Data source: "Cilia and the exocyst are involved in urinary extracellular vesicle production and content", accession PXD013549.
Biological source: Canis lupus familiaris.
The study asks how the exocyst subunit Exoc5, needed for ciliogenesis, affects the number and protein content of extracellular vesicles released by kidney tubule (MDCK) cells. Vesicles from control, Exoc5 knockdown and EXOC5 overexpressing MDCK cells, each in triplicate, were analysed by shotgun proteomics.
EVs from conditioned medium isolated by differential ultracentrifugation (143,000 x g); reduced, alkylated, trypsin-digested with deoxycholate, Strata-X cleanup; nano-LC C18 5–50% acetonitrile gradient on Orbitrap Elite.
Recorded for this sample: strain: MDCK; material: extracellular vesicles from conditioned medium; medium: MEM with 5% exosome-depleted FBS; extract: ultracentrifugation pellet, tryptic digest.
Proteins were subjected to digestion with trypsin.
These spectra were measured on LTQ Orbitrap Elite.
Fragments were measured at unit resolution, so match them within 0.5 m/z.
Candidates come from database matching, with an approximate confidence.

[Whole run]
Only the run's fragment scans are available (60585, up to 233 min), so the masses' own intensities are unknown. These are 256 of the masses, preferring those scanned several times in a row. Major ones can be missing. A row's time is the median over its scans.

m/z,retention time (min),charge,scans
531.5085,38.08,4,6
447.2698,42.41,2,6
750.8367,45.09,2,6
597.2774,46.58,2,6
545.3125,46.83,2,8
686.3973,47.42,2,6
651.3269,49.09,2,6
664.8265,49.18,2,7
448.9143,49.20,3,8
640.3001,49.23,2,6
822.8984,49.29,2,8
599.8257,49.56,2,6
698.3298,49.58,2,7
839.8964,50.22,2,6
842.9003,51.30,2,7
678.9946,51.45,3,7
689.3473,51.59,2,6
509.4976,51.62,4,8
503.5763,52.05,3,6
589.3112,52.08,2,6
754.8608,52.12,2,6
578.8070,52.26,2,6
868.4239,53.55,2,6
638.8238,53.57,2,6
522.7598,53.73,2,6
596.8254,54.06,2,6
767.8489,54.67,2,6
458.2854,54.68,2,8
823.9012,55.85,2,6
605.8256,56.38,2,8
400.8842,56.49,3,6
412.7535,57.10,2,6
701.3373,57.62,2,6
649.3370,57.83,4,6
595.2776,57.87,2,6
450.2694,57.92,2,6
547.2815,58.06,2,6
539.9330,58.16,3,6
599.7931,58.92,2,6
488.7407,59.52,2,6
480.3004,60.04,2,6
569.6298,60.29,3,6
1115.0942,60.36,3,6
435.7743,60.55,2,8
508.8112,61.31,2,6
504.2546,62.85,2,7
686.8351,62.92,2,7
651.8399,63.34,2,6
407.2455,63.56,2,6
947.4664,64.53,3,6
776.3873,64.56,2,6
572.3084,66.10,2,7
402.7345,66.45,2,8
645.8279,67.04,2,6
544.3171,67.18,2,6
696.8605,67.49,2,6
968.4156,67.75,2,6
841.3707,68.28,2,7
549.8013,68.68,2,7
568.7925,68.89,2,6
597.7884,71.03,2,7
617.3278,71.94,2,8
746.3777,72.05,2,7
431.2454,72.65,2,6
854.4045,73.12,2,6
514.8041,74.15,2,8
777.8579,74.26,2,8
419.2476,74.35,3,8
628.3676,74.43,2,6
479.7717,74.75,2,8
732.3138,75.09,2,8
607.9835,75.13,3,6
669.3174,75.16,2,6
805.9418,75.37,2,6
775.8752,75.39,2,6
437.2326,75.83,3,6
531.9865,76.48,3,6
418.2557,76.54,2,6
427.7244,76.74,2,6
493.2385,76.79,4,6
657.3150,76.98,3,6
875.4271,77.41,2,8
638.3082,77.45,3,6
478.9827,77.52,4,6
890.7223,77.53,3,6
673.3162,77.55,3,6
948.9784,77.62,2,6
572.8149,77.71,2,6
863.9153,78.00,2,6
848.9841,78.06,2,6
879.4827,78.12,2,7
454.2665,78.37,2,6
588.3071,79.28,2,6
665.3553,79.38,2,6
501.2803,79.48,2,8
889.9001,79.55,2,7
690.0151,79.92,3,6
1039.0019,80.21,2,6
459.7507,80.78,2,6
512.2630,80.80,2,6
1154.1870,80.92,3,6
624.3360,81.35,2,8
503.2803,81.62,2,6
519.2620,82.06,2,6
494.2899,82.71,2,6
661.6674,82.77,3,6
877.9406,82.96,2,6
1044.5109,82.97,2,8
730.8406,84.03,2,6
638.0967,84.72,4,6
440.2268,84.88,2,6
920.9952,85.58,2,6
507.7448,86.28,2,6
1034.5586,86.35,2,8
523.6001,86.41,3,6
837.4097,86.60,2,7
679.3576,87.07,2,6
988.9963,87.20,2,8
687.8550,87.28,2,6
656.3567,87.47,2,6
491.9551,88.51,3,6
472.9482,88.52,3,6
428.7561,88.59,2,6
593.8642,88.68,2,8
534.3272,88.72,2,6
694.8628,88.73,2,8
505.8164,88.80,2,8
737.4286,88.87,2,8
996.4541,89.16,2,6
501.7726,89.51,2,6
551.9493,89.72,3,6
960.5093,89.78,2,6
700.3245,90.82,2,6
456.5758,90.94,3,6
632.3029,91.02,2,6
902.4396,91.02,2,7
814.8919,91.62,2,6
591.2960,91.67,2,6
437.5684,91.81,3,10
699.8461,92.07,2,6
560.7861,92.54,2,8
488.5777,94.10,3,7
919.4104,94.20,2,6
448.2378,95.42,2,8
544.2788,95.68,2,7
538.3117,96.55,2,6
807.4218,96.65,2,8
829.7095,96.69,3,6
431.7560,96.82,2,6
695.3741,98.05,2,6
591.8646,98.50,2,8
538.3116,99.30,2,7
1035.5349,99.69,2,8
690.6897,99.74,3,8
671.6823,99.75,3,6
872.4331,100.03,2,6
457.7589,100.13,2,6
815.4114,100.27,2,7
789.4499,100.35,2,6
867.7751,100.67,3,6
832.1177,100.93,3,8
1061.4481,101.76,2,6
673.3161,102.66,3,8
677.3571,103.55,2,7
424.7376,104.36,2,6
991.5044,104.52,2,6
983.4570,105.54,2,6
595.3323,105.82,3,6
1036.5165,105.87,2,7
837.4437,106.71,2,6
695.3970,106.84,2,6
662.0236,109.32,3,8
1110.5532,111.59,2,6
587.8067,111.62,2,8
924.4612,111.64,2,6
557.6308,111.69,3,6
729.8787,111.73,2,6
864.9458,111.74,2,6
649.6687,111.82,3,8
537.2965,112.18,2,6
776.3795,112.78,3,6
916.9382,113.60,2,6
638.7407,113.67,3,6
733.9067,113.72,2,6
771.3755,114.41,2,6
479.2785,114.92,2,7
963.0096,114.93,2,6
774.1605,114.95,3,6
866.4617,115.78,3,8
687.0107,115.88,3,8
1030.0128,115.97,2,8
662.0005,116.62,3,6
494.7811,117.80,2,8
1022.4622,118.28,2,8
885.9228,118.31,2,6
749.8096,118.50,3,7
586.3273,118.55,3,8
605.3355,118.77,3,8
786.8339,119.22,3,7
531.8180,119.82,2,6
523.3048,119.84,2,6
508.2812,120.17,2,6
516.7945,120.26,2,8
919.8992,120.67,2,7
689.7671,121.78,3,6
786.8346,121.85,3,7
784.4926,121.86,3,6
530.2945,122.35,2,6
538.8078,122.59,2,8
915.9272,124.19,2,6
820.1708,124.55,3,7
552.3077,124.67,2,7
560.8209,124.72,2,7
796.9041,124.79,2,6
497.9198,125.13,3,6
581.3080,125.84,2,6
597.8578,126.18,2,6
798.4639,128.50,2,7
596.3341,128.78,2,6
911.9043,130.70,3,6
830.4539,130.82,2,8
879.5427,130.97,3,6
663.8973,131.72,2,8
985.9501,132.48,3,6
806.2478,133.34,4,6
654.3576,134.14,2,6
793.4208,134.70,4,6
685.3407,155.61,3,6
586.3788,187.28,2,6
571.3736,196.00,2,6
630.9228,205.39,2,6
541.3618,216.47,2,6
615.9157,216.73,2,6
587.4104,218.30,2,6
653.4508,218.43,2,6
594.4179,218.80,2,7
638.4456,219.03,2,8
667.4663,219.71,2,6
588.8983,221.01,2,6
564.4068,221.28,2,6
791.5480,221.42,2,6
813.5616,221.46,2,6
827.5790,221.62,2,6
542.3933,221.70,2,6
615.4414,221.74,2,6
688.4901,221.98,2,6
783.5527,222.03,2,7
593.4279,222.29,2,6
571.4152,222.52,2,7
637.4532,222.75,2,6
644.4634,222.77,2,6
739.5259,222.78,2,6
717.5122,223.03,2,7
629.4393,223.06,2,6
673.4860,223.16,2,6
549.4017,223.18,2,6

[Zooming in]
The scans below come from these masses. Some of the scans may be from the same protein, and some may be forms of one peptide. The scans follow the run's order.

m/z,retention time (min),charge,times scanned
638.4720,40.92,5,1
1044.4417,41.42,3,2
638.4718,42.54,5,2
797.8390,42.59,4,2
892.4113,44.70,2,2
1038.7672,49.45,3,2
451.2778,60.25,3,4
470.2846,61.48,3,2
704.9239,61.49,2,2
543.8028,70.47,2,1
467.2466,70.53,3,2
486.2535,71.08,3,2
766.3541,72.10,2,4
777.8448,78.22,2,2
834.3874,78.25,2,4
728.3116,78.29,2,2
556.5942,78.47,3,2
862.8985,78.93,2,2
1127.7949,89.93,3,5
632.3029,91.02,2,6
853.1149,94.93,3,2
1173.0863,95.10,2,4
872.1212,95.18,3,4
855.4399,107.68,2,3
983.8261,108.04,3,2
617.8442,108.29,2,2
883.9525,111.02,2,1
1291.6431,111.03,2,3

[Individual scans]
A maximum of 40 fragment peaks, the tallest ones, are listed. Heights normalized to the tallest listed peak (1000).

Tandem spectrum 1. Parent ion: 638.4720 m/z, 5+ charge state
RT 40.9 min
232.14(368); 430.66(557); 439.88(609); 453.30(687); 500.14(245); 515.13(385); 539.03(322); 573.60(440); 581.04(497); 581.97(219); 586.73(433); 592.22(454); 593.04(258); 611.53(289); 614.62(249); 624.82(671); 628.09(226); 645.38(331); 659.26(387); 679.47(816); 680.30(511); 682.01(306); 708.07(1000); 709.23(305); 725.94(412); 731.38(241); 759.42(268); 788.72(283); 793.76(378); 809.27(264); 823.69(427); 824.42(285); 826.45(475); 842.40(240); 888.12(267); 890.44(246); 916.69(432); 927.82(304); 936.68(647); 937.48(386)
Marked peaks: 232.14: y2 +GR | 679.47: y12²⁺ | 823.69: y15²⁺ +AC[Carbamidomethyl]G | 936.68: y17²⁺ +PE | 624.82: y17³⁺ | 788.72: y20³⁺ +H[Carbamidomethyl]C[Carbamidomethyl]H | 826.45: b7 | 659.26: b10²⁺ +H[Carbamidomethyl]C[Carbamidomethyl]H | 539.03: b13³⁺ +PEA | 916.69: b15²⁺ +C[Carbamidomethyl]G | 611.53: b15³⁺ | 809.27: b7-NH3 | 708.07: y13²⁺ or b11²⁺ | 888.12: y16²⁺ or b14²⁺
Ranked matches:
  C[Carbamidomethyl]EHSQALH[Carbamidomethyl]C[Carbamidomethyl]HPEAC[Carbamidomethyl]GPDATC[Carbamidomethyl]VNRPDGR | 0.15
  C[Carbamidomethyl]EHSQALHC[Carbamidomethyl]H[Carbamidomethyl]PEAC[Carbamidomethyl]GPDATC[Carbamidomethyl]VNRPDGR | 0.15
  [Carbamidomethyl]-C[Carbamidomethyl]EHSQALHC[Carbamidomethyl]HPEAC[Carbamidomethyl]GPDATC[Carbamidomethyl]VNRPDGR | 0.05
Positional isomers that this scan does not fully resolve.
Source protein: Basement membrane-specific heparan sulfate proteoglycan core protein (A0A8C0RWF7), if the peptide is right

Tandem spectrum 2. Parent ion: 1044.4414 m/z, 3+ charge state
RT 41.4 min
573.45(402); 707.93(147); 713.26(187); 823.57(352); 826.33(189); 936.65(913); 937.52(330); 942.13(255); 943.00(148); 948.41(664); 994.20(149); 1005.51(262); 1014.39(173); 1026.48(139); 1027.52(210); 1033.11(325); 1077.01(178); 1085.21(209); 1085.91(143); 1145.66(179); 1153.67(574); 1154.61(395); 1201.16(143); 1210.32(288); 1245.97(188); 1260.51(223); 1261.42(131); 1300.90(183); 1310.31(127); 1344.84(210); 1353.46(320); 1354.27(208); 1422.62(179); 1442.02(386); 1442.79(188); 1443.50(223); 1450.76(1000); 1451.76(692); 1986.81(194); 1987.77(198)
Marked peaks: 1145.66: y10 | 707.93: y13²⁺ +GPD | 823.57: y15²⁺ +AC[Carbamidomethyl] | 1085.21: y19²⁺ | 1153.67: y20²⁺ +H | 1210.32: y21²⁺ +L | 1245.97: y22²⁺ +A | 1353.46: y24²⁺ +SQ | 948.41: y25³⁺ +H | 713.26: b6 | 826.33: b7 +L | 1986.81: b17 | 994.20: b17²⁺ | 1344.84: b23²⁺ | 1450.76: b25²⁺ +PD | 573.45: b14³⁺ or y10²⁺ | 936.65: y17²⁺ or b16²⁺ | 1260.51: y11 or b10 | 1300.90: y23-H2O²⁺ or y23-NH3²⁺ | 1442.02: b25-H2O²⁺ or b25-NH3²⁺ | 1987.77: b17 13C
Ranked matches:
  C[Carbamidomethyl]EHSQALHC[Carbamidomethyl]HPEAC[Carbamidomethyl]GPDATC[Carbamidomethyl]VNRPDGR | 0.90
Source protein: Basement membrane-specific heparan sulfate proteoglycan core protein (A0A8C0RWF7)

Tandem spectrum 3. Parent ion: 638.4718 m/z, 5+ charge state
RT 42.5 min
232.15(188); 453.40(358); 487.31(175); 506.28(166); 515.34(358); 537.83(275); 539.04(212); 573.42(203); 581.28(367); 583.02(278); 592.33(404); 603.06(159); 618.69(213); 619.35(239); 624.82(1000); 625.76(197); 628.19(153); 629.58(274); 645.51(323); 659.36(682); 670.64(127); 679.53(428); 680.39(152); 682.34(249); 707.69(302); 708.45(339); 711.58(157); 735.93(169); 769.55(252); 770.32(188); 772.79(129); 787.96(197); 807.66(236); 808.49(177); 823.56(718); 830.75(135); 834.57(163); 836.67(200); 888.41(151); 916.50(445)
Marked peaks: 232.15: y2 +GR | 487.31: y8²⁺ | 537.83: y9²⁺ +T | 573.42: y10²⁺ +A | 679.53: y12²⁺ +PD | 787.96: y14²⁺ +C[Carbamidomethyl]G | 823.56: y15²⁺ +A | 624.82: y17³⁺ +PE | 769.55: y20³⁺ +HC[Carbamidomethyl]H | 659.36: b10²⁺ | 916.50: b15²⁺ | 592.33: y16³⁺ or b14³⁺ | 707.69: y13²⁺ or b11²⁺
Ranked matches:
  [Carbamidomethyl]-C[Carbamidomethyl]EHSQALHC[Carbamidomethyl]HPEAC[Carbamidomethyl]GPDATC[Carbamidomethyl]VNRPDGR | 0.45
  C[Carbamidomethyl]EH[Carbamidomethyl]SQALHC[Carbamidomethyl]HPEAC[Carbamidomethyl]GPDATC[Carbamidomethyl]VNRPDGR | 0.10
Positional isomers that this scan does not fully resolve.
Source protein: Basement membrane-specific heparan sulfate proteoglycan core protein (A0A8C0RWF7), if the peptide is right

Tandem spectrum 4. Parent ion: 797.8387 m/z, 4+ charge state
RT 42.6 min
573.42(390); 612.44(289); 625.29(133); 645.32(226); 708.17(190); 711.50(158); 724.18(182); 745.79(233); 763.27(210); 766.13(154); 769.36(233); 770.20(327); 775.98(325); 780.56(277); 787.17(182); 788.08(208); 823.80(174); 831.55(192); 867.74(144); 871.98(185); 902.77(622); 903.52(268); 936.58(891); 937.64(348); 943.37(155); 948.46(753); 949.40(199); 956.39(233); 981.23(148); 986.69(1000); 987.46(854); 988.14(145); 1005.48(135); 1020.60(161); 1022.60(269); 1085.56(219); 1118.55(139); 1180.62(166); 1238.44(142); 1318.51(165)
Marked peaks: 573.42: y10²⁺ | 788.08: y14²⁺ | 823.80: y15²⁺ +A | 936.58: y17²⁺ +PE | 902.77: y24³⁺ | 770.20: b6 | 1020.60: b8 +LH | 1180.62: b9 +C[Carbamidomethyl] | 1022.60: b17²⁺ | 1238.44: b21²⁺ | 986.69: b25³⁺ | 708.17: y13²⁺ or b11²⁺ | 948.46: y25³⁺ or b24³⁺
Ranked matches:
  [Carbamidomethyl]-C[Carbamidomethyl]EHSQALHC[Carbamidomethyl]HPEAC[Carbamidomethyl]GPDATC[Carbamidomethyl]VNRPDGR | 0.30
  C[Carbamidomethyl]EH[Carbamidomethyl]SQALHC[Carbamidomethyl]HPEAC[Carbamidomethyl]GPDATC[Carbamidomethyl]VNRPDGR | 0.15
  C[Carbamidomethyl]EHSQALH[Carbamidomethyl]C[Carbamidomethyl]HPEAC[Carbamidomethyl]GPDATC[Carbamidomethyl]VNRPDGR | 0.10
  C[Carbamidomethyl]EHSQALHC[Carbamidomethyl]H[Carbamidomethyl]PEAC[Carbamidomethyl]GPDATC[Carbamidomethyl]VNRPDGR | 0.10
Positional isomers that this scan does not fully resolve.
Source protein: Basement membrane-specific heparan sulfate proteoglycan core protein (A0A8C0RWF7), if the peptide is right

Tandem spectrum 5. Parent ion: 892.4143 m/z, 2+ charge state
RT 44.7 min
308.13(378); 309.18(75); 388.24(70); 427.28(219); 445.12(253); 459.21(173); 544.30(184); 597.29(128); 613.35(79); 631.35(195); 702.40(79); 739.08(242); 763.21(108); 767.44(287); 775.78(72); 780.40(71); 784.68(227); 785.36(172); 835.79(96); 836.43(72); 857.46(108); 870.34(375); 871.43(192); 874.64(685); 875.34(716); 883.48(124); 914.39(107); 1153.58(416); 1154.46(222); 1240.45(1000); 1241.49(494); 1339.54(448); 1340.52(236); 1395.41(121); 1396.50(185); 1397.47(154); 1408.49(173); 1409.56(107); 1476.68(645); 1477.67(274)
Marked peaks: 597.29: y4 | 870.34: y7 +SGE | 1153.58: y10 +PAD | 1240.45: y11 +S | 1339.54: y12 +V | 1476.68: y13 +H | 739.08: y13²⁺ | 835.79: y14²⁺ +H[Carbamidomethyl] | 308.13: b2 +LH[Carbamidomethyl] | 445.12: b3 +H | 544.30: b4 +V | 631.35: b5 +S | 914.39: b8 +PAD | 427.28: b3-H2O | 613.35: b5-H2O | 883.48: precursor-H2O²⁺ | 871.43: y7 13C | 1154.46: y10 13C | 1241.49: y11 13C | 1340.52: y12 13C | 1477.67: y13 13C
Ranked matches:
  LH[Carbamidomethyl]HVSPADSGEYVC[Carbamidomethyl]R | 0.30
  [Carbamidomethyl]-LHHVSPADSGEYVC[Carbamidomethyl]R | 0.05
Positional isomers that this scan does not fully resolve.
Source protein: Basement membrane-specific heparan sulfate proteoglycan core protein (A0A8C0RWF7), if the peptide is right

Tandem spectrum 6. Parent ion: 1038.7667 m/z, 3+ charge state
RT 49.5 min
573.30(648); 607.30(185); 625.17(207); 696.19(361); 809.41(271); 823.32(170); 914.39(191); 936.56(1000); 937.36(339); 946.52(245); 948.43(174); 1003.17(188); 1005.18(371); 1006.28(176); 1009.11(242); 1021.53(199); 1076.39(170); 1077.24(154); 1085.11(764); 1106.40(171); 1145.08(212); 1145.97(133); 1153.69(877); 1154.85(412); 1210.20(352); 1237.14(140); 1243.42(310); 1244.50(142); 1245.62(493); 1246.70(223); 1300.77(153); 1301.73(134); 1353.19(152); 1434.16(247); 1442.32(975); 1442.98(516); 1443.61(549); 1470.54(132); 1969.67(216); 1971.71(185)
Marked peaks: 573.30: y10²⁺ | 823.32: y15²⁺ | 936.56: y17²⁺ +PE | 1005.18: y18²⁺ +H | 1085.11: y19²⁺ +C[Carbamidomethyl] | 1153.69: y20²⁺ +H | 1210.20: y21²⁺ +L | 1245.62: y22²⁺ +A | 1300.77: y23²⁺ +Q[Ammonia-loss] | 625.17: b5 | 696.19: b6 +A | 809.41: b7 +L | 1106.40: b9 +HC[Carbamidomethyl] | 1243.42: b10 +H | 1969.67: b17 | 1442.32: b25²⁺ | 1470.54: b26²⁺ +G | 1076.39: y19-NH3²⁺ or y19-H2O²⁺ | 1244.50: b10 13C
Ranked matches:
  C[Carbamidomethyl]EHSQ[Ammonia-loss]ALHC[Carbamidomethyl]HPEAC[Carbamidomethyl]GPDATC[Carbamidomethyl]VNRPDGR | 0.35
Source protein: Basement membrane-specific heparan sulfate proteoglycan core protein (A0A8C0RWF7), if the peptide is right

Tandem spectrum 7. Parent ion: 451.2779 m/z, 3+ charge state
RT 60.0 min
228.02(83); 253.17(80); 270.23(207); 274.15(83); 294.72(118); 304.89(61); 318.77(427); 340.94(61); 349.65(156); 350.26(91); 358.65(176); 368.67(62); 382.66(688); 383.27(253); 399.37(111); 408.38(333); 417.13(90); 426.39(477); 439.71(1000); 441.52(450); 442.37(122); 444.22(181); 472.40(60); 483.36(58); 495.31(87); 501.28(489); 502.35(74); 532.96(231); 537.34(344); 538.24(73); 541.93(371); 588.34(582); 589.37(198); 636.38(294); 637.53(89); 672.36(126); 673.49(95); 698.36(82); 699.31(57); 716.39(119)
Marked peaks: 274.15: y2 +VR | 444.22: y4 +GI | 501.28: y5 +G | 588.34: y6 +S | 294.72: y6²⁺ | 716.39: y7 +Q | 358.65: y7²⁺ | 408.38: y8²⁺ +V | 541.93: y11²⁺ +PGI | 270.23: b2 +LR | 537.34: b5 +PGI | 636.38: b6 +V | 318.77: b6²⁺ | 382.66: b7²⁺ +Q | 426.39: b8²⁺ +S | 698.36: y7-H2O | 349.65: y7-H2O²⁺ | 399.37: y8-H2O²⁺ | 532.96: y11-H2O²⁺ | 253.17: b2-NH3 | 502.35: y5 13C | 538.24: b5 13C | 637.53: b6 13C
Ranked matches:
  LRPGIVQSGGIVR | 0.99
Source protein: Basement membrane-specific heparan sulfate proteoglycan core protein (A0A8C0RWF7)

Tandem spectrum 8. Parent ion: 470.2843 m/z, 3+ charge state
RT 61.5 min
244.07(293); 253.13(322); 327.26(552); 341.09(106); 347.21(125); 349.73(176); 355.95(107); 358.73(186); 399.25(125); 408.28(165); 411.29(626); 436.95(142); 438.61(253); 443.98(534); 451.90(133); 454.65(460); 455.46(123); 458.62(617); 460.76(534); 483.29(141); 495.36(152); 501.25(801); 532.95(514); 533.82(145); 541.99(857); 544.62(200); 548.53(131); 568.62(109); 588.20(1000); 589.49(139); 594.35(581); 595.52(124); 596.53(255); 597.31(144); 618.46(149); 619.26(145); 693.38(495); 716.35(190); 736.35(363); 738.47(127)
Marked peaks: 501.25: y5 | 588.20: y6 +S | 716.35: y7 +Q | 358.73: y7²⁺ | 408.28: y8²⁺ +V | 541.99: y11²⁺ +PGI | 327.26: b2 +[Carbamidomethyl]-LR | 594.35: b5 +PGI | 693.38: b6 +V | 347.21: b6²⁺ | 411.29: b7²⁺ +Q | 454.65: b8²⁺ +S | 568.62: b11²⁺ +GGI | 483.29: b9²⁺ or y5-H2O | 595.52: b5 13C
Ranked matches:
  [Carbamidomethyl]-LRPGIVQSGGIVR | 0.40
Source protein: Basement membrane-specific heparan sulfate proteoglycan core protein (A0A8C0RWF7), if the peptide is right

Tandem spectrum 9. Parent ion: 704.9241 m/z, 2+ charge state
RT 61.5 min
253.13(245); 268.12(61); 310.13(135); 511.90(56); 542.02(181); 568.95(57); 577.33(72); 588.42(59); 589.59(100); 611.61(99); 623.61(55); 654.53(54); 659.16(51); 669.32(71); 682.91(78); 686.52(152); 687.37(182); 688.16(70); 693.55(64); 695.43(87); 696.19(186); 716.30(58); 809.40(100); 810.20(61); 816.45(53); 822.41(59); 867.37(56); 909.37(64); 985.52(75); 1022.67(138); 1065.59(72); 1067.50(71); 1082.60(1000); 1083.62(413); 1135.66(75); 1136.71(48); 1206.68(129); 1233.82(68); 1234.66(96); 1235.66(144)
Against scan 7, this peptide measures about 57.02 Da heavier. The peaks in common include scan 7's y6, y7 and y11²⁺. Shifted by that mass: that scan's b6 to 693.55.
Marked peaks: 588.42: y6 | 716.30: y7 +Q | 985.52: y10 +GIV | 1082.60: y11 +P | 542.02: y11²⁺ | 693.55: b6 | 1022.67: b10 | 511.90: b10²⁺ | 1135.66: b11 +I | 1234.66: b12 +V | 1065.59: y11-NH3 | 310.13: b2-NH3 | 577.33: b5-NH3 | 1206.68: a12 | 696.19: precursor-H2O²⁺ | 1083.62: y11 13C | 1136.71: b11 13C
Ranked matches:
  [Carbamidomethyl]-LRPGIVQSGGIVR | 0.65
Source protein: Basement membrane-specific heparan sulfate proteoglycan core protein (A0A8C0RWF7), if the peptide is right

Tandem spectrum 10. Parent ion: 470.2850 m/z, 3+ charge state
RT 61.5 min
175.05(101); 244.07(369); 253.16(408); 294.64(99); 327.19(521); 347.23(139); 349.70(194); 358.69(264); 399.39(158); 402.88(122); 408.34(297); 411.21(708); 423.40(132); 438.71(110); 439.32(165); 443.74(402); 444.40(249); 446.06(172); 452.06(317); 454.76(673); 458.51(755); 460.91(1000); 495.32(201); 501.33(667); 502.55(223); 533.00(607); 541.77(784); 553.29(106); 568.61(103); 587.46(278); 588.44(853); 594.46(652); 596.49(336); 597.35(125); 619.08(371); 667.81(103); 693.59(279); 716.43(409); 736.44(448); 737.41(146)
Against scan 7, the neutral mass is about 57.02 Da heavier. The peaks in common include that scan's y4, y5, y6, y6²⁺, y7, y7²⁺, y8²⁺ and y11²⁺. Moved by the same mass, divided by the ion's charge: that scan's b2 to 327.19, b5 to 594.46, b6 to 693.59, b6²⁺ to 347.23, b7²⁺ to 411.21.
Marked peaks: 175.05: y1 +R | 444.40: y4 +GIV | 501.33: y5 +G | 588.44: y6 +S | 294.64: y6²⁺ | 716.43: y7 +Q | 358.69: y7²⁺ | 408.34: y8²⁺ +V | 541.77: y11²⁺ +PGI | 327.19: b2 +[Carbamidomethyl]-LR | 594.46: b5 +PGI | 693.59: b6 +V | 347.23: b6²⁺ | 411.21: b7²⁺ +Q | 454.76: b8²⁺ +S | 568.61: b11²⁺ +GGI | 399.39: y8-H2O²⁺ | 446.06: b8-H2O²⁺
Ranked matches:
  [Carbamidomethyl]-LRPGIVQSGGIVR | 0.50
Source protein: Basement membrane-specific heparan sulfate proteoglycan core protein (A0A8C0RWF7), if the peptide is right

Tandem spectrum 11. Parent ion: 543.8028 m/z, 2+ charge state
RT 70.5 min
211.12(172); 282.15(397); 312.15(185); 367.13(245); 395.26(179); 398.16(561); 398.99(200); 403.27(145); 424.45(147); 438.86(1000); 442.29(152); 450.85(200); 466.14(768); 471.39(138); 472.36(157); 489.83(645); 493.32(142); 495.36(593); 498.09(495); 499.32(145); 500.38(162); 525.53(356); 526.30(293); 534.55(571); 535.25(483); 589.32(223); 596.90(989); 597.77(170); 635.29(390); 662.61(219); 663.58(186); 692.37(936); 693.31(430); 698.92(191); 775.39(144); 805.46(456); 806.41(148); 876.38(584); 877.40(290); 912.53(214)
Marked peaks: 312.15: y2 +HR | 498.09: y3 +W | 635.29: y4 +H | 692.37: y5 +G | 805.46: y6 +L | 403.27: y6²⁺ | 876.38: y7 +A | 438.86: y7²⁺ | 495.36: y8²⁺ +L | 211.12: b2 +PL | 282.15: b3 +A | 395.26: b4 +L | 589.32: b6 +GH | 775.39: b7 +W | 912.53: b8 +H | 534.55: precursor-H2O²⁺ | 693.31: y5 13C | 806.41: y6 13C | 877.40: y7 13C
Ranked matches:
  PLALGHWHR | 0.99
Source protein: Basement membrane-specific heparan sulfate proteoglycan core protein (A0A8C0RWF7)

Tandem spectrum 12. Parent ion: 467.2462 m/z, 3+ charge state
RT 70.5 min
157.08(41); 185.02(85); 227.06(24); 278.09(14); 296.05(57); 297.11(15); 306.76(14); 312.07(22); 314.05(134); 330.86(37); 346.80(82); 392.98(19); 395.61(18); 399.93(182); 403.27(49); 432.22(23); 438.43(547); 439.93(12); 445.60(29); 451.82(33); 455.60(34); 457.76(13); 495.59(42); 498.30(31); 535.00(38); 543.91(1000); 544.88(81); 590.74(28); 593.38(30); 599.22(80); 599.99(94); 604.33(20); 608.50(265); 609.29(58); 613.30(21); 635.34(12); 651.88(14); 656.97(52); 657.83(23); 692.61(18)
Against scan 11, this peptide measures about 313.13 Da heavier. Recurring here: that scan's y2, y3 and y6²⁺.
Marked peaks: 312.07: y2 +HR | 498.30: y3 +W | 346.80: y5²⁺ +GH | 403.27: y6²⁺ +L | 543.91: y9²⁺ +PLA | 608.50: y10²⁺ +E | 656.97: y11²⁺ +P | 185.02: b2 +SP | 314.05: b3 +E | 451.82: b9²⁺ | 613.30: b11²⁺ +WH | 599.22: y10-H2O²⁺ | 399.93: y10-H2O³⁺ | 296.05: b3-H2O | 438.43: y11³⁺ or y7²⁺
Ranked matches:
  SPEPLALGHWHR | 0.99
Source protein: Basement membrane-specific heparan sulfate proteoglycan core protein (A0A8C0RWF7)

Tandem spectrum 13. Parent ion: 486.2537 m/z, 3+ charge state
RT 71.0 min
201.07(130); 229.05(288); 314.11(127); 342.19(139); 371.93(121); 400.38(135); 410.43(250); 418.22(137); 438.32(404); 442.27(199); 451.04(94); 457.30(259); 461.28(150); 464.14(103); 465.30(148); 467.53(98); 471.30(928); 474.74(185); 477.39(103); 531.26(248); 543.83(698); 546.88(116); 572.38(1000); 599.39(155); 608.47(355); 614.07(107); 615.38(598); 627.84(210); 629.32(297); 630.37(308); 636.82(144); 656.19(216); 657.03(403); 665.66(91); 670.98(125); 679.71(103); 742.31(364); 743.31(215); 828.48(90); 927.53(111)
Marked peaks: nothing assigned
Ranked matches: unidentified

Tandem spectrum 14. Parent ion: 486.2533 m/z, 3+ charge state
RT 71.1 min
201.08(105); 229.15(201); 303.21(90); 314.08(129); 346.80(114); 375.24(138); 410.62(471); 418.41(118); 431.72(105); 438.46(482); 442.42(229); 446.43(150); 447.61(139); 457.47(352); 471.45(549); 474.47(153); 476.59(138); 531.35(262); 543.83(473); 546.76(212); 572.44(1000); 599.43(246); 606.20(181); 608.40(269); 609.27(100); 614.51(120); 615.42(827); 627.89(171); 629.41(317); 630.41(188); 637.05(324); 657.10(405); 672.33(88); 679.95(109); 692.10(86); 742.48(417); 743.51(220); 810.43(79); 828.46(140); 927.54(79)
Marked peaks: 692.10: y4 | 346.80: y4²⁺ | 375.24: y5²⁺ +G | 431.72: y6²⁺ +L | 572.44: y9²⁺ +PLA | 637.05: y10²⁺ +E | 457.47: y11³⁺ +P | 314.08: b3 +SPE | 627.89: y10-H2O²⁺ | 471.45: b9-H2O²⁺
Ranked matches:
  SPEPLALGH[Carbamidomethyl]WHR | 0.15
  SPEPLALGHWH[Carbamidomethyl]R | 0.15
  [Carbamidomethyl]-SPEPLALGHWHR | 0.05
Positional isomers that this scan does not fully resolve.
Source protein: Basement membrane-specific heparan sulfate proteoglycan core protein (A0A8C0RWF7), if the peptide is right

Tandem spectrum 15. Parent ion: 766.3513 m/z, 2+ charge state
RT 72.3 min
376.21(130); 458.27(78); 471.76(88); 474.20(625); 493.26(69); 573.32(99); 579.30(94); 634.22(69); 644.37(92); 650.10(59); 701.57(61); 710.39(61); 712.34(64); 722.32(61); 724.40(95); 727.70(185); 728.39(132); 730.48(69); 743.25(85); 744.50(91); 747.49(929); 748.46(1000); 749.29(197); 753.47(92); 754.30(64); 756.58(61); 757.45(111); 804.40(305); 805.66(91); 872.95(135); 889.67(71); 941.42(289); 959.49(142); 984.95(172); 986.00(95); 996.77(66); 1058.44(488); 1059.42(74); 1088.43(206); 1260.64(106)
Marked peaks: 474.20: y4 | 644.37: y6 +AV | 804.40: y7 +C[Carbamidomethyl] | 941.42: y8 +H | 1088.43: y9 +F | 728.39: b7 | 959.49: b9 +C[Carbamidomethyl]A | 1058.44: b10 +V | 710.39: b7-H2O | 573.32: y5 or b6-H2O | 757.45: precursor-H2O²⁺ | 1059.42: b10 13C
Ranked matches:
  GASVEFHC[Carbamidomethyl]AVPSDR | 0.90
Source protein: Basement membrane-specific heparan sulfate proteoglycan core protein (A0A8C0RWF7)

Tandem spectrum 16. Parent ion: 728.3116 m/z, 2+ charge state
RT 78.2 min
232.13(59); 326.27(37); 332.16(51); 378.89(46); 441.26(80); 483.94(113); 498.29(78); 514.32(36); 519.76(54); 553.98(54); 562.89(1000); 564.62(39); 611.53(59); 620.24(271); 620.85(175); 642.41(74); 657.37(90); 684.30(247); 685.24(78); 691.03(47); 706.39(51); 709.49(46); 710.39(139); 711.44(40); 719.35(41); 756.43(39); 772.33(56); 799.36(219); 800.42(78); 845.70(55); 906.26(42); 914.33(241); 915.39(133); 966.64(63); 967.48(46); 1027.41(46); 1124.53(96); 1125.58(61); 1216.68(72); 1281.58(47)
Marked peaks: 498.29: y3 +WHR | 684.30: y5 +GE | 799.36: y6 +D | 914.33: y7 +D | 1027.41: y8 +I | 1124.53: y9 +P | 562.89: y9²⁺ | 620.24: y10²⁺ +D | 332.16: b3 +SED | 657.37: b6 +PID | 772.33: b7 +D | 1281.58: b11 | 719.35: precursor-H2O²⁺ | 685.24: y5 13C | 800.42: y6 13C | 915.39: y7 13C | 1125.58: y9 13C
Ranked matches:
  SEDPIDDGEWHR | 0.99
Source protein: Basement membrane-specific heparan sulfate proteoglycan core protein (A0A8C0RWF7)

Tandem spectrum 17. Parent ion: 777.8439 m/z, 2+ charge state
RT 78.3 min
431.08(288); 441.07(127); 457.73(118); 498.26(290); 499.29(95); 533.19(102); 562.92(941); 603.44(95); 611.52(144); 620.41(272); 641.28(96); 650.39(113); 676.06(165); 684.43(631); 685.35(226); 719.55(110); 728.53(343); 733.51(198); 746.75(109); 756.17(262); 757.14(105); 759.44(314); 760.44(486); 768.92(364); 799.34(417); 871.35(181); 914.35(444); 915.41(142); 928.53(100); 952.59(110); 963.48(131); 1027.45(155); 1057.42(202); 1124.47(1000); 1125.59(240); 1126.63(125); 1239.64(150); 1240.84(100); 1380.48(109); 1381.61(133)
Compared with scan 16, this peptide measures about 99.06 Da heavier. The peaks in common include scan 16's y3, y5, y6, y7, y8, y9, y9²⁺ and y10²⁺. Shifted by that mass: scan 16's b3 to 431.08 (b4 here), b7 to 871.35 (b8 here), b11 to 1380.48 (b12 here).
Marked peaks: 498.26: y3 +WHR | 684.43: y5 +GE | 799.34: y6 +D | 914.35: y7 +D | 457.73: y7²⁺ | 1027.45: y8 +I | 1124.47: y9 +P | 562.92: y9²⁺ | 1239.64: y10 +D | 620.41: y10²⁺ | 728.53: y12²⁺ +SE | 431.08: b4 | 641.28: b6 +PI | 871.35: b8 +DD | 1057.42: b10 +GE | 1380.48: b12 +WH | 768.92: precursor-H2O²⁺ | 499.29: y3 13C | 685.35: y5 13C | 915.41: y7 13C | 1125.59: y9 13C | 1240.84: y10 13C
Ranked matches:
  VSEDPIDDGEWHR | 0.99
Source protein: Basement membrane-specific heparan sulfate proteoglycan core protein (A0A8C0RWF7)

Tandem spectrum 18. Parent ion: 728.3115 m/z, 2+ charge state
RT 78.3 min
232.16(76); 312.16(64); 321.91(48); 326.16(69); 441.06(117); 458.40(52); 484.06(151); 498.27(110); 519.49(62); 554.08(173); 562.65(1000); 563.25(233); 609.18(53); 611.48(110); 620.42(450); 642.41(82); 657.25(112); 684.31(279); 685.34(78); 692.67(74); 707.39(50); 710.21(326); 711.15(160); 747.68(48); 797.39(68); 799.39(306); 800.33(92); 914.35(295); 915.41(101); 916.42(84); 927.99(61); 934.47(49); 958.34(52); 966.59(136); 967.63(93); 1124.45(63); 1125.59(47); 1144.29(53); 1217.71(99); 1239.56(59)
The same precursor as scan 16 and at about the same time. The peaks in common include that scan's b6, y3, y5, y6, y7, y9, y9²⁺ and y10²⁺.
Marked peaks: 312.16: y2 +HR | 498.27: y3 +W | 684.31: y5 +GE | 799.39: y6 +D | 914.35: y7 +D | 1124.45: y9 +PI | 562.65: y9²⁺ | 1239.56: y10 +D | 620.42: y10²⁺ | 657.25: b6 | 958.34: b9 +DGE | 1144.29: b10 +W | 611.48: y10-H2O²⁺ | 685.34: y5 13C | 800.33: y6 13C | 915.41: y7 13C | 1125.59: y9 13C
Ranked matches:
  SEDPIDDGEWHR | 0.99
Source protein: Basement membrane-specific heparan sulfate proteoglycan core protein (A0A8C0RWF7)

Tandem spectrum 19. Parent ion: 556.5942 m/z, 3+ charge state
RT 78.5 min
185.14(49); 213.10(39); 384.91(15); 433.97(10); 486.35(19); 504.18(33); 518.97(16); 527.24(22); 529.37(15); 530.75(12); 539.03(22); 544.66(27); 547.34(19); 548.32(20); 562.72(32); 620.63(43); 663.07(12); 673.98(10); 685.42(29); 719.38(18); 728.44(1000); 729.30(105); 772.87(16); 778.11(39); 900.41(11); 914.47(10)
Compared with scan 17, this peptide measures about 113.09 Da heavier. The peaks in common include that scan's y7, y9²⁺, y10²⁺ and y12²⁺.
Marked peaks: 914.47: y7 | 562.72: y9²⁺ +PI | 620.63: y10²⁺ +D | 728.44: y12²⁺ +SE | 778.11: y13²⁺ +V | 213.10: b2 +LV | 185.14: a2
Ranked matches:
  LVSEDPIDDGEWHR | 0.90
Source protein: Basement membrane-specific heparan sulfate proteoglycan core protein (A0A8C0RWF7)

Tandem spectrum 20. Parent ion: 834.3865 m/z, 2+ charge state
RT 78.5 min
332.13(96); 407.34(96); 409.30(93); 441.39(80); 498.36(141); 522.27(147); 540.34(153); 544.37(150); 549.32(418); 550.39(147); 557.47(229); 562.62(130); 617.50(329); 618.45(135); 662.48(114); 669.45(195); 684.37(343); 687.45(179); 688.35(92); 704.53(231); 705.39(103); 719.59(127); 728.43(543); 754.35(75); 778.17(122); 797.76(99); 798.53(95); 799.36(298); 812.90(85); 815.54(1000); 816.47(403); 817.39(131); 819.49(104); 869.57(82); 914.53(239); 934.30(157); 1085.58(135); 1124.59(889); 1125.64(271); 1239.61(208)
The same neutral mass as scan 19, in a different charge state and at about the same time. Shared peaks include scan 19's y7, y12²⁺ and y13²⁺.
Marked peaks: 498.36: y3 +WHR | 684.37: y5 +GE | 799.36: y6 +D | 914.53: y7 +D | 1124.59: y9 +PI | 1239.61: y10 +D | 728.43: y12²⁺ +SE | 778.17: y13²⁺ +V | 544.37: b5 | 754.35: b7 +PI | 869.57: b8 +D | 1125.64: y9 13C
Ranked matches:
  LVSEDPIDDGEWHR | 0.99
Source protein: Basement membrane-specific heparan sulfate proteoglycan core protein (A0A8C0RWF7)

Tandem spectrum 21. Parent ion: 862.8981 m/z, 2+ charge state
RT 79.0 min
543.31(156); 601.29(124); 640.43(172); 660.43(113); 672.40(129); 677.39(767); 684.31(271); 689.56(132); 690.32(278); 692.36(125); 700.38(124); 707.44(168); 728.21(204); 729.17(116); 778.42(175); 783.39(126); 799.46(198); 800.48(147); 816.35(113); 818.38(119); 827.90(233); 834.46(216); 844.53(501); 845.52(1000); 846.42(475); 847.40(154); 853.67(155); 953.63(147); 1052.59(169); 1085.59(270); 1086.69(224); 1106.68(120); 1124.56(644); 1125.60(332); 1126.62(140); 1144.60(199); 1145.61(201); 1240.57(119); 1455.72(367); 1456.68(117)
Marked peaks: 684.31: y5 | 799.46: y6 +D | 1124.56: y9 +PID | 1455.72: y12 +SED | 601.29: b5 | 1125.60: y9 13C | 1456.68: y12 13C
Ranked matches:
  [Carbamidomethyl]-LVSEDPIDDGEWHR | 0.35
Source protein: Basement membrane-specific heparan sulfate proteoglycan core protein (A0A8C0RWF7), if the peptide is right

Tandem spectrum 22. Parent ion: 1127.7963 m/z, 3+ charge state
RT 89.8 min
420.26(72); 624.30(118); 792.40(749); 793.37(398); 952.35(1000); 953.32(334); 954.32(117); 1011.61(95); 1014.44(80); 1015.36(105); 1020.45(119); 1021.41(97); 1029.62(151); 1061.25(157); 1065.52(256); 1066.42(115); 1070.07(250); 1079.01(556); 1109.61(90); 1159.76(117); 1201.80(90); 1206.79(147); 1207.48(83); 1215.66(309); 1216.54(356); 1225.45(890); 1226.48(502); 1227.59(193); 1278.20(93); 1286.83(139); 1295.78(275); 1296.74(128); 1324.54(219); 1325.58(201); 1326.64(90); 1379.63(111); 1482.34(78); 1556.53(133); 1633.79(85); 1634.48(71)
Marked peaks: 420.26: y4 | 624.30: y6 +GF | 792.40: y8 +PA | 952.35: y9 +C[Carbamidomethyl] | 1065.52: y10 +I | 1225.45: y11 +C[Carbamidomethyl] | 1324.54: y12 +V | 1633.79: y29²⁺ | 1014.44: b9 | 1029.62: b18²⁺ | 1079.01: b19²⁺ +V | 1215.66: b21²⁺ +C[Carbamidomethyl]I | 1295.78: b22²⁺ +C[Carbamidomethyl] | 1379.63: b24²⁺ +PA | 1207.48: y11-H2O | 1020.45: b18-H2O²⁺ | 1070.07: b19-H2O²⁺ | 793.37: y8 13C | 953.32: y9 13C | 1066.42: y10 13C | 1226.48: y11 13C | 1325.58: y12 13C
Ranked matches:
  DRPC[Carbamidomethyl]QN[Deamidated]GGQC[Carbamidomethyl]QDSESSSYVC[Carbamidomethyl]IC[Carbamidomethyl]PAGFTGSR | 0.80
Source protein: Basement membrane-specific heparan sulfate proteoglycan core protein (A0A8C0RWF7), if the peptide is right

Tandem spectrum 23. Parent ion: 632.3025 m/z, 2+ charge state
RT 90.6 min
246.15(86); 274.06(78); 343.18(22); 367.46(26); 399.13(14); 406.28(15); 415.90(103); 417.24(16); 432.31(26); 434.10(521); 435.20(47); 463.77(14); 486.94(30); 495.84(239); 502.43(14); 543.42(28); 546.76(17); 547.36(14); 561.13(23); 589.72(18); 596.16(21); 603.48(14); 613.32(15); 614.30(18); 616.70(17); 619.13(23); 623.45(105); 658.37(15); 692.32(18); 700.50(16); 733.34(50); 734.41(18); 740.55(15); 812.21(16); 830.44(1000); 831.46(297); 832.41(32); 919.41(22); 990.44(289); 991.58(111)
Marked peaks: 432.31: y4 | 733.34: y7 +PGF | 367.46: y7²⁺ | 830.44: y8 +P | 415.90: y8²⁺ | 990.44: y9 +C[Carbamidomethyl] | 495.84: y9²⁺ | 274.06: b2 +C[Carbamidomethyl]L | 434.10: b3 +C[Carbamidomethyl] | 919.41: b8 | 486.94: y9-H2O²⁺ | 543.42: y10-H2O²⁺ | 246.15: a2 | 623.45: precursor-H2O²⁺ | 435.20: b3 13C | 734.41: y7 13C | 831.46: y8 13C | 991.58: y9 13C
Ranked matches:
  C[Carbamidomethyl]LC[Carbamidomethyl]PPGFSGLR | 0.99
Source protein: Basement membrane-specific heparan sulfate proteoglycan core protein (A0A8C0RWF7)

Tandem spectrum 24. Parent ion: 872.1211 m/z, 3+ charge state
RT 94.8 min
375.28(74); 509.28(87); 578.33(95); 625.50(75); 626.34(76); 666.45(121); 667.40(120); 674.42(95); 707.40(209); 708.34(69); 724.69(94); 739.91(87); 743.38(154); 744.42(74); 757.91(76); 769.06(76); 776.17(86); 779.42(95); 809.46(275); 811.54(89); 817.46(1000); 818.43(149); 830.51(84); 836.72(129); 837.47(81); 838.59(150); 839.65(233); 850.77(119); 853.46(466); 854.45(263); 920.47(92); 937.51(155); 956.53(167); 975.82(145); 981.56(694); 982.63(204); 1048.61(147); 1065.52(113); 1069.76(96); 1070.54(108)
Marked peaks: 809.46: y7 | 937.51: y8 +Q | 1065.52: y9 +Q | 769.06: y14²⁺ | 817.46: y15²⁺ +P | 666.45: b6 | 981.56: b9 +SID | 839.65: b16²⁺ | 920.47: y8-NH3 | 830.51: b16-H2O²⁺ | 838.59: a8 | 982.63: b9 13C
Ranked matches:
  LRSPVISIDPPSSTVQQGQD[Carbamidomethyl]ASFK | 0.20
  LRSPVISIDPPSSTVQQGQDASFK[Carbamidomethyl] | 0.10
Positional isomers that this scan does not fully resolve.
Source protein: Basement membrane-specific heparan sulfate proteoglycan core protein (A0A8C0RWF7), if the peptide is right

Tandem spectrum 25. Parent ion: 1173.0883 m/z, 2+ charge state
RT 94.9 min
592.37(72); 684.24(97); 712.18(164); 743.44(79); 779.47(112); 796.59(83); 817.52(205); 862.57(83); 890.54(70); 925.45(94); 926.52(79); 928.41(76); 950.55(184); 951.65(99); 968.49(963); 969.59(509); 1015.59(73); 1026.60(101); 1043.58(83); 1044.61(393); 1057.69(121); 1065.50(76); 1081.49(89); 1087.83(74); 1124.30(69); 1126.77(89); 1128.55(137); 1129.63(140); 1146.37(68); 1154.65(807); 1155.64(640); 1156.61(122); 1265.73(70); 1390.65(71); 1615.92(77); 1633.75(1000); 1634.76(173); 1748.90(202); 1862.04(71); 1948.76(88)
Marked peaks: 1065.50: y9 | 1265.73: y11 +TV | 1633.75: y15 | 817.52: y15²⁺ | 1748.90: y16 +D | 1862.04: y17 +I | 1948.76: y18 +S | 1081.49: y20²⁺ +VI | 1129.63: y21²⁺ +P | 712.18: b7 | 1146.37: y10-H2O | 1615.92: y15-H2O | 1390.65: b14-H2O | 684.24: a7 | 1634.76: y15 13C
Ranked matches:
  SPVISIDPPSSTVQQGQD[Carbamidomethyl]ASFK | 0.30
Source protein: Basement membrane-specific heparan sulfate proteoglycan core protein (A0A8C0RWF7), if the peptide is right

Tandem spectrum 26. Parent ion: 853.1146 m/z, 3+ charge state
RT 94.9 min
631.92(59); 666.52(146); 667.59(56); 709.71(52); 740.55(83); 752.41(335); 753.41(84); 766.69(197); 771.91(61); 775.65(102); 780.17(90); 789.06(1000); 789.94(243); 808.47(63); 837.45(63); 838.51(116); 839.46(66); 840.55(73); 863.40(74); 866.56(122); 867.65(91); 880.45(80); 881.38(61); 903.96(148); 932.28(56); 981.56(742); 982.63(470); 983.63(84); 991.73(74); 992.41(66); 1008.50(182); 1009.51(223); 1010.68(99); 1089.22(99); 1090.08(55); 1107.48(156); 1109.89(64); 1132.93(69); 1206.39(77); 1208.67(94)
Marked peaks: 752.41: y7 | 880.45: y8 +Q | 1008.50: y9 +Q | 1107.48: y10 +V | 1208.67: y11 +T | 740.55: y14²⁺ +PSS | 789.06: y15²⁺ +P | 866.56: b8 | 981.56: b9 +D | 631.92: b12²⁺ +PPS | 775.65: b15²⁺ +STV | 903.96: b17²⁺ +QQ | 932.28: b18²⁺ +G | 1089.22: b21²⁺ +QDA | 1206.39: b23²⁺ +SF | 863.40: y8-NH3 | 837.45: y16-H2O²⁺ | 766.69: b15-H2O²⁺ | 666.52: b6 or b13-H2O²⁺ | 982.63: b9 13C
Ranked matches:
  LRSPVISIDPPSSTVQQGQDASFK | 0.99
Source protein: Basement membrane-specific heparan sulfate proteoglycan core protein (A0A8C0RWF7)

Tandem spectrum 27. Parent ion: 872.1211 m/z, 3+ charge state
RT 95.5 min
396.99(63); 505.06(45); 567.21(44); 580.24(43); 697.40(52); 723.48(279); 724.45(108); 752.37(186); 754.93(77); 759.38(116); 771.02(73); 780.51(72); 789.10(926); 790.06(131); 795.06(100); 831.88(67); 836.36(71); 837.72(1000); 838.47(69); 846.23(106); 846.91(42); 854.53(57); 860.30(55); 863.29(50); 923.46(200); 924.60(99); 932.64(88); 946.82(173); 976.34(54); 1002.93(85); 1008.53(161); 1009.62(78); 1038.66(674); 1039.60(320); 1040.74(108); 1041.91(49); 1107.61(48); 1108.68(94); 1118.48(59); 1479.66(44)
Marked peaks: 567.21: y5 | 752.37: y7 +GQ | 1008.53: y9 +QQ | 505.06: y9²⁺ | 1107.61: y10 +V | 1479.66: y14 | 789.10: y15²⁺ +P | 846.23: y16²⁺ +D | 946.82: y18²⁺ +SI | 1002.93: y19²⁺ +I | 723.48: b6 | 1038.66: b9 +SID | 795.06: b15-H2O²⁺ | 1108.68: b21-H2O²⁺ | 724.45: b6 13C | 1009.62: y9 13C | 1039.60: b9 13C
Ranked matches:
  [Carbamidomethyl]-LRSPVISIDPPSSTVQQGQDASFK | 0.35
Source protein: Basement membrane-specific heparan sulfate proteoglycan core protein (A0A8C0RWF7), if the peptide is right

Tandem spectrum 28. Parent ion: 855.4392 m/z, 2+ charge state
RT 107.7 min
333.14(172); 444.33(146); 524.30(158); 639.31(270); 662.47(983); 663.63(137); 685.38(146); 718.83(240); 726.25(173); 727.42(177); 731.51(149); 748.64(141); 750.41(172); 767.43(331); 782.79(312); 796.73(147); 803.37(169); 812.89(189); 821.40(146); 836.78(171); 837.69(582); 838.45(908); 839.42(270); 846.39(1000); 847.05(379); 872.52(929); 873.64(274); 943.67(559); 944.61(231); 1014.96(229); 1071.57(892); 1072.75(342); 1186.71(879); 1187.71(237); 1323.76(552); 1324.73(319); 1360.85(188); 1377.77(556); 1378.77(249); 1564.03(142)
Marked peaks: 333.14: y2 +WK | 662.47: y5 +SLE | 872.52: y7 +PI | 943.67: y8 +A | 1071.57: y10 +GA | 1186.71: y11 +D | 1323.76: y12 +H | 718.83: y13²⁺ +I | 524.30: b4 | 639.31: b5 +D | 767.43: b7 +GA | 838.45: b8 +A | 1377.77: b13 | 444.33: y3-H2O | 750.41: b7-NH3 | 846.39: precursor-H2O²⁺ | 663.63: y5 13C | 839.42: b8 13C | 873.64: y7 13C | 944.61: y8 13C | 1072.75: y10 13C | 1187.71: y11 13C | 1324.73: y12 13C | 1378.77: b13 13C
Ranked matches:
  C[Carbamidomethyl]LIHDGAAPISLEWK | 0.99
Source protein: Basement membrane-specific heparan sulfate proteoglycan core protein (A0A8C0RWF7)

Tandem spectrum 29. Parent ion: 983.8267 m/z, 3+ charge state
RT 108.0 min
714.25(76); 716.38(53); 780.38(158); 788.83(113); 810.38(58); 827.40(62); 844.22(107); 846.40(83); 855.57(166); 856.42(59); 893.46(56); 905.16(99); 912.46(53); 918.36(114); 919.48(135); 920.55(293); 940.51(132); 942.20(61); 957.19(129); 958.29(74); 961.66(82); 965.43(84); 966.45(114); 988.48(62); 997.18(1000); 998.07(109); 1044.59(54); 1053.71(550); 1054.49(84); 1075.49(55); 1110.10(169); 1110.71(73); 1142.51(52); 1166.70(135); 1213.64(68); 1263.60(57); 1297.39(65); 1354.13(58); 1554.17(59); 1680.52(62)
Marked peaks: 1142.51: y10 | 1213.64: y11 +A | 855.57: y15²⁺ | 905.16: y16²⁺ +V | 997.18: y18²⁺ +PS | 1053.71: y19²⁺ +L | 1110.10: y20²⁺ +L | 1166.70: y21²⁺ +L | 1297.39: y23²⁺ +NM[Oxidation] | 1354.13: y24²⁺ +N | 844.22: b7 | 957.19: b8 +L | 966.45: y8-H2O | 846.40: y15-H2O²⁺ | 1044.59: y19-H2O²⁺ | 714.25: b6-NH3 | 958.29: b8 13C
Ranked matches:
  LENNM[Oxidation]LLLPSVRPQDAGTYVC[Carbamidomethyl]TATNR | 0.90
Source protein: Basement membrane-specific heparan sulfate proteoglycan core protein (A0A8C0RWF7)

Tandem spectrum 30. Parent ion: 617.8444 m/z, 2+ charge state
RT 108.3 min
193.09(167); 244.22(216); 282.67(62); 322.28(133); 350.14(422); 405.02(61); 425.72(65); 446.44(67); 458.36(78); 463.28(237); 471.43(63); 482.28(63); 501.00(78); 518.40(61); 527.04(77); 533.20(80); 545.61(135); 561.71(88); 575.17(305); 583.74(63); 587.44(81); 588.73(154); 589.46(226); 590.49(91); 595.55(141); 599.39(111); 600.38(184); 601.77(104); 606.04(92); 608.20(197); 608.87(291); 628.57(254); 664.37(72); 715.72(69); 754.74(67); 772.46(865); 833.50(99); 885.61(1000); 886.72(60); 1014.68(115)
Marked peaks: 458.36: y4 | 628.57: y6 +GL | 772.46: y8 +GS | 885.61: y9 +L | 1014.68: y10 +E | 350.14: b2 +[Carbamidomethyl]-YE | 463.28: b3 +L | 664.37: b6 +GSG | 193.09: a1 | 322.28: a2 | 608.87: precursor-H2O²⁺ | 886.72: y9 13C
Ranked matches:
  [Carbamidomethyl]-YELGSGLAVLR | 0.80
  YE[Carbamidomethyl]LGSGLAVLR | 0.05
Positional isomers that this scan does not fully resolve.
Source protein: Basement membrane-specific heparan sulfate proteoglycan core protein (A0A8C0RWF7)

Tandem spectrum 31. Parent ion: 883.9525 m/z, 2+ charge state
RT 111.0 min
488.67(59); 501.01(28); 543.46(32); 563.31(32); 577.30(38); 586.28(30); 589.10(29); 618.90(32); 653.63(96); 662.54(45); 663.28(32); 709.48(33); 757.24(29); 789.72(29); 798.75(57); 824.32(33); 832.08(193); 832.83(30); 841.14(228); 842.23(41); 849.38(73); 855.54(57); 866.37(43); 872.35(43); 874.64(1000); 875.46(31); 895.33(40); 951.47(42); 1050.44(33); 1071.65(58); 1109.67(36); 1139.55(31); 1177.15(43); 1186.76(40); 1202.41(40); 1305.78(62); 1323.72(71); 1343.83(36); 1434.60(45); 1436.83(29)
Relative to scan 28, the neutral mass is about 57.03 Da heavier. The peaks in common include that scan's y10, y11 and y12. Shifted by that mass: that scan's b7 to 824.32, b8 to 895.33, b13 to 1434.60.
Marked peaks: 1071.65: y10 | 1186.76: y11 +D | 1323.72: y12 +H | 1436.83: y13 +I | 824.32: b7 | 895.33: b8 +A | 1434.60: b13 | 855.54: y7-NH3 | 563.31: b4-H2O | 653.63: b12²⁺ or y12-H2O²⁺ | 874.64: precursor-H2O²⁺
Ranked matches:
  [Carbamidomethyl]-C[Carbamidomethyl]LIHDGAAPISLEWK | 0.70
Source protein: Basement membrane-specific heparan sulfate proteoglycan core protein (A0A8C0RWF7), if the peptide is right

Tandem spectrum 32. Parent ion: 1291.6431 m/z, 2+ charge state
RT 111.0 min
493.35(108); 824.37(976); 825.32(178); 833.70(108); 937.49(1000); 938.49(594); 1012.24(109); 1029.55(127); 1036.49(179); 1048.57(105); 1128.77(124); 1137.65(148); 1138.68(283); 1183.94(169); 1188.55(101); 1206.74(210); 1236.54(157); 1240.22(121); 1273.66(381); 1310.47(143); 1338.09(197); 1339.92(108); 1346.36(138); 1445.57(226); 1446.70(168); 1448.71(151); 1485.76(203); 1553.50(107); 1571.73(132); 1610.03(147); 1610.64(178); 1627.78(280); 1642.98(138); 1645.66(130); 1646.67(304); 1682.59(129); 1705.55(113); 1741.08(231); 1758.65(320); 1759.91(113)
Marked peaks: 824.37: y8 | 937.49: y9 +L | 1036.49: y10 +V | 1137.65: y11 +T | 1236.54: y12 +V | 1571.73: y15 +SFT | 1642.98: y16 +A | 1346.36: b14 | 1445.57: b15 +V | 1645.66: b17 +TV | 1758.65: b18 +L | 1627.78: b17-H2O | 825.32: y8 13C | 938.49: y9 13C | 1446.70: b15 13C
Ranked matches:
  VVGGSGPEQEASFTVTVLPSAGSSYR | 0.90
Source protein: Basement membrane-specific heparan sulfate proteoglycan core protein (A0A8C0RWF7)

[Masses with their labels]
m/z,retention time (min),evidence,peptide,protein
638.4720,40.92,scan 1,C[Carbamidomethyl]EHSQALH[Carbamidomethyl]C[Carbamidomethyl]HPEAC[Carbamidomethyl]GPDATC[Carbamidomethyl]VNRPDGR (only a guess),"Basement membrane-specific heparan sulfate proteoglycan core protein (A0A8C0RWF7), if the peptide is right"
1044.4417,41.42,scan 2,C[Carbamidomethyl]EHSQALHC[Carbamidomethyl]HPEAC[Carbamidomethyl]GPDATC[Carbamidomethyl]VNRPDGR,Basement membrane-specific heparan sulfate proteoglycan core protein (A0A8C0RWF7)
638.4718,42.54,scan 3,[Carbamidomethyl]-C[Carbamidomethyl]EHSQALHC[Carbamidomethyl]HPEAC[Carbamidomethyl]GPDATC[Carbamidomethyl]VNRPDGR (only a guess),"Basement membrane-specific heparan sulfate proteoglycan core protein (A0A8C0RWF7), if the peptide is right"
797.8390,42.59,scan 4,[Carbamidomethyl]-C[Carbamidomethyl]EHSQALHC[Carbamidomethyl]HPEAC[Carbamidomethyl]GPDATC[Carbamidomethyl]VNRPDGR (only a guess),"Basement membrane-specific heparan sulfate proteoglycan core protein (A0A8C0RWF7), if the peptide is right"
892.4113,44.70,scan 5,LH[Carbamidomethyl]HVSPADSGEYVC[Carbamidomethyl]R (only a guess),"Basement membrane-specific heparan sulfate proteoglycan core protein (A0A8C0RWF7), if the peptide is right"
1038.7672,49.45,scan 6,C[Carbamidomethyl]EHSQ[Ammonia-loss]ALHC[Carbamidomethyl]HPEAC[Carbamidomethyl]GPDATC[Carbamidomethyl]VNRPDGR (only a guess),"Basement membrane-specific heparan sulfate proteoglycan core protein (A0A8C0RWF7), if the peptide is right"
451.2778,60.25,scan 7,LRPGIVQSGGIVR,Basement membrane-specific heparan sulfate proteoglycan core protein (A0A8C0RWF7)
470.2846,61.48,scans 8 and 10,[Carbamidomethyl]-LRPGIVQSGGIVR (uncertain),"Basement membrane-specific heparan sulfate proteoglycan core protein (A0A8C0RWF7), if the peptide is right"
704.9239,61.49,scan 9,[Carbamidomethyl]-LRPGIVQSGGIVR (uncertain),"Basement membrane-specific heparan sulfate proteoglycan core protein (A0A8C0RWF7), if the peptide is right"
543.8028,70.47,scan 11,PLALGHWHR,Basement membrane-specific heparan sulfate proteoglycan core protein (A0A8C0RWF7)
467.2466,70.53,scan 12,SPEPLALGHWHR,Basement membrane-specific heparan sulfate proteoglycan core protein (A0A8C0RWF7)
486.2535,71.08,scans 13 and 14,SPEPLALGH[Carbamidomethyl]WHR (only a guess),"Basement membrane-specific heparan sulfate proteoglycan core protein (A0A8C0RWF7), if the peptide is right"
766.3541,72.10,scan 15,GASVEFHC[Carbamidomethyl]AVPSDR,Basement membrane-specific heparan sulfate proteoglycan core protein (A0A8C0RWF7)
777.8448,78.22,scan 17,VSEDPIDDGEWHR,Basement membrane-specific heparan sulfate proteoglycan core protein (A0A8C0RWF7)
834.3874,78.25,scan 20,LVSEDPIDDGEWHR,Basement membrane-specific heparan sulfate proteoglycan core protein (A0A8C0RWF7)
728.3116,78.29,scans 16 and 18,SEDPIDDGEWHR,Basement membrane-specific heparan sulfate proteoglycan core protein (A0A8C0RWF7)
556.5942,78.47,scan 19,LVSEDPIDDGEWHR,Basement membrane-specific heparan sulfate proteoglycan core protein (A0A8C0RWF7)
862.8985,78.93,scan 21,[Carbamidomethyl]-LVSEDPIDDGEWHR (only a guess),"Basement membrane-specific heparan sulfate proteoglycan core protein (A0A8C0RWF7), if the peptide is right"
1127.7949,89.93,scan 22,DRPC[Carbamidomethyl]QN[Deamidated]GGQC[Carbamidomethyl]QDSESSSYVC[Carbamidomethyl]IC[Carbamidomethyl]PAGFTGSR (uncertain),"Basement membrane-specific heparan sulfate proteoglycan core protein (A0A8C0RWF7), if the peptide is right"
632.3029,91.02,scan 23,C[Carbamidomethyl]LC[Carbamidomethyl]PPGFSGLR,Basement membrane-specific heparan sulfate proteoglycan core protein (A0A8C0RWF7)
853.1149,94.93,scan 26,LRSPVISIDPPSSTVQQGQDASFK,Basement membrane-specific heparan sulfate proteoglycan core protein (A0A8C0RWF7)
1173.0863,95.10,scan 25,SPVISIDPPSSTVQQGQD[Carbamidomethyl]ASFK (only a guess),"Basement membrane-specific heparan sulfate proteoglycan core protein (A0A8C0RWF7), if the peptide is right"
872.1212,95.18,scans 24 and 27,[Carbamidomethyl]-LRSPVISIDPPSSTVQQGQDASFK (only a guess),"Basement membrane-specific heparan sulfate proteoglycan core protein (A0A8C0RWF7), if the peptide is right"
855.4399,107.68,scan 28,C[Carbamidomethyl]LIHDGAAPISLEWK,Basement membrane-specific heparan sulfate proteoglycan core protein (A0A8C0RWF7)
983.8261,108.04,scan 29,LENNM[Oxidation]LLLPSVRPQDAGTYVC[Carbamidomethyl]TATNR,Basement membrane-specific heparan sulfate proteoglycan core protein (A0A8C0RWF7)
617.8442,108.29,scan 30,[Carbamidomethyl]-YELGSGLAVLR (site uncertain),Basement membrane-specific heparan sulfate proteoglycan core protein (A0A8C0RWF7)
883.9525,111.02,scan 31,[Carbamidomethyl]-C[Carbamidomethyl]LIHDGAAPISLEWK (uncertain),"Basement membrane-specific heparan sulfate proteoglycan core protein (A0A8C0RWF7), if the peptide is right"
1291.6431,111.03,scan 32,VVGGSGPEQEASFTVTVLPSAGSSYR,Basement membrane-specific heparan sulfate proteoglycan core protein (A0A8C0RWF7)

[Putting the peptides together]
- Scans 2, 7, 11, 12, 15, 16, 17, 18, 19, 20, 23, 26, 28, 29, 30 and 32: 14 peptides of Basement membrane-specific heparan sulfate proteoglycan core protein (A0A8C0RWF7). These scans cover residues 2681-2745, 3101-3114, 3216-3228, 3308-3333, 3567-3593, 3680-3702, 3851-3861 and 3965-3978 of its 4074 residues. Scans 1, 3, 4, 5, 6, 8, 9, 10, 14, 21, 22, 24, 25, 27 and 31 may belong here too.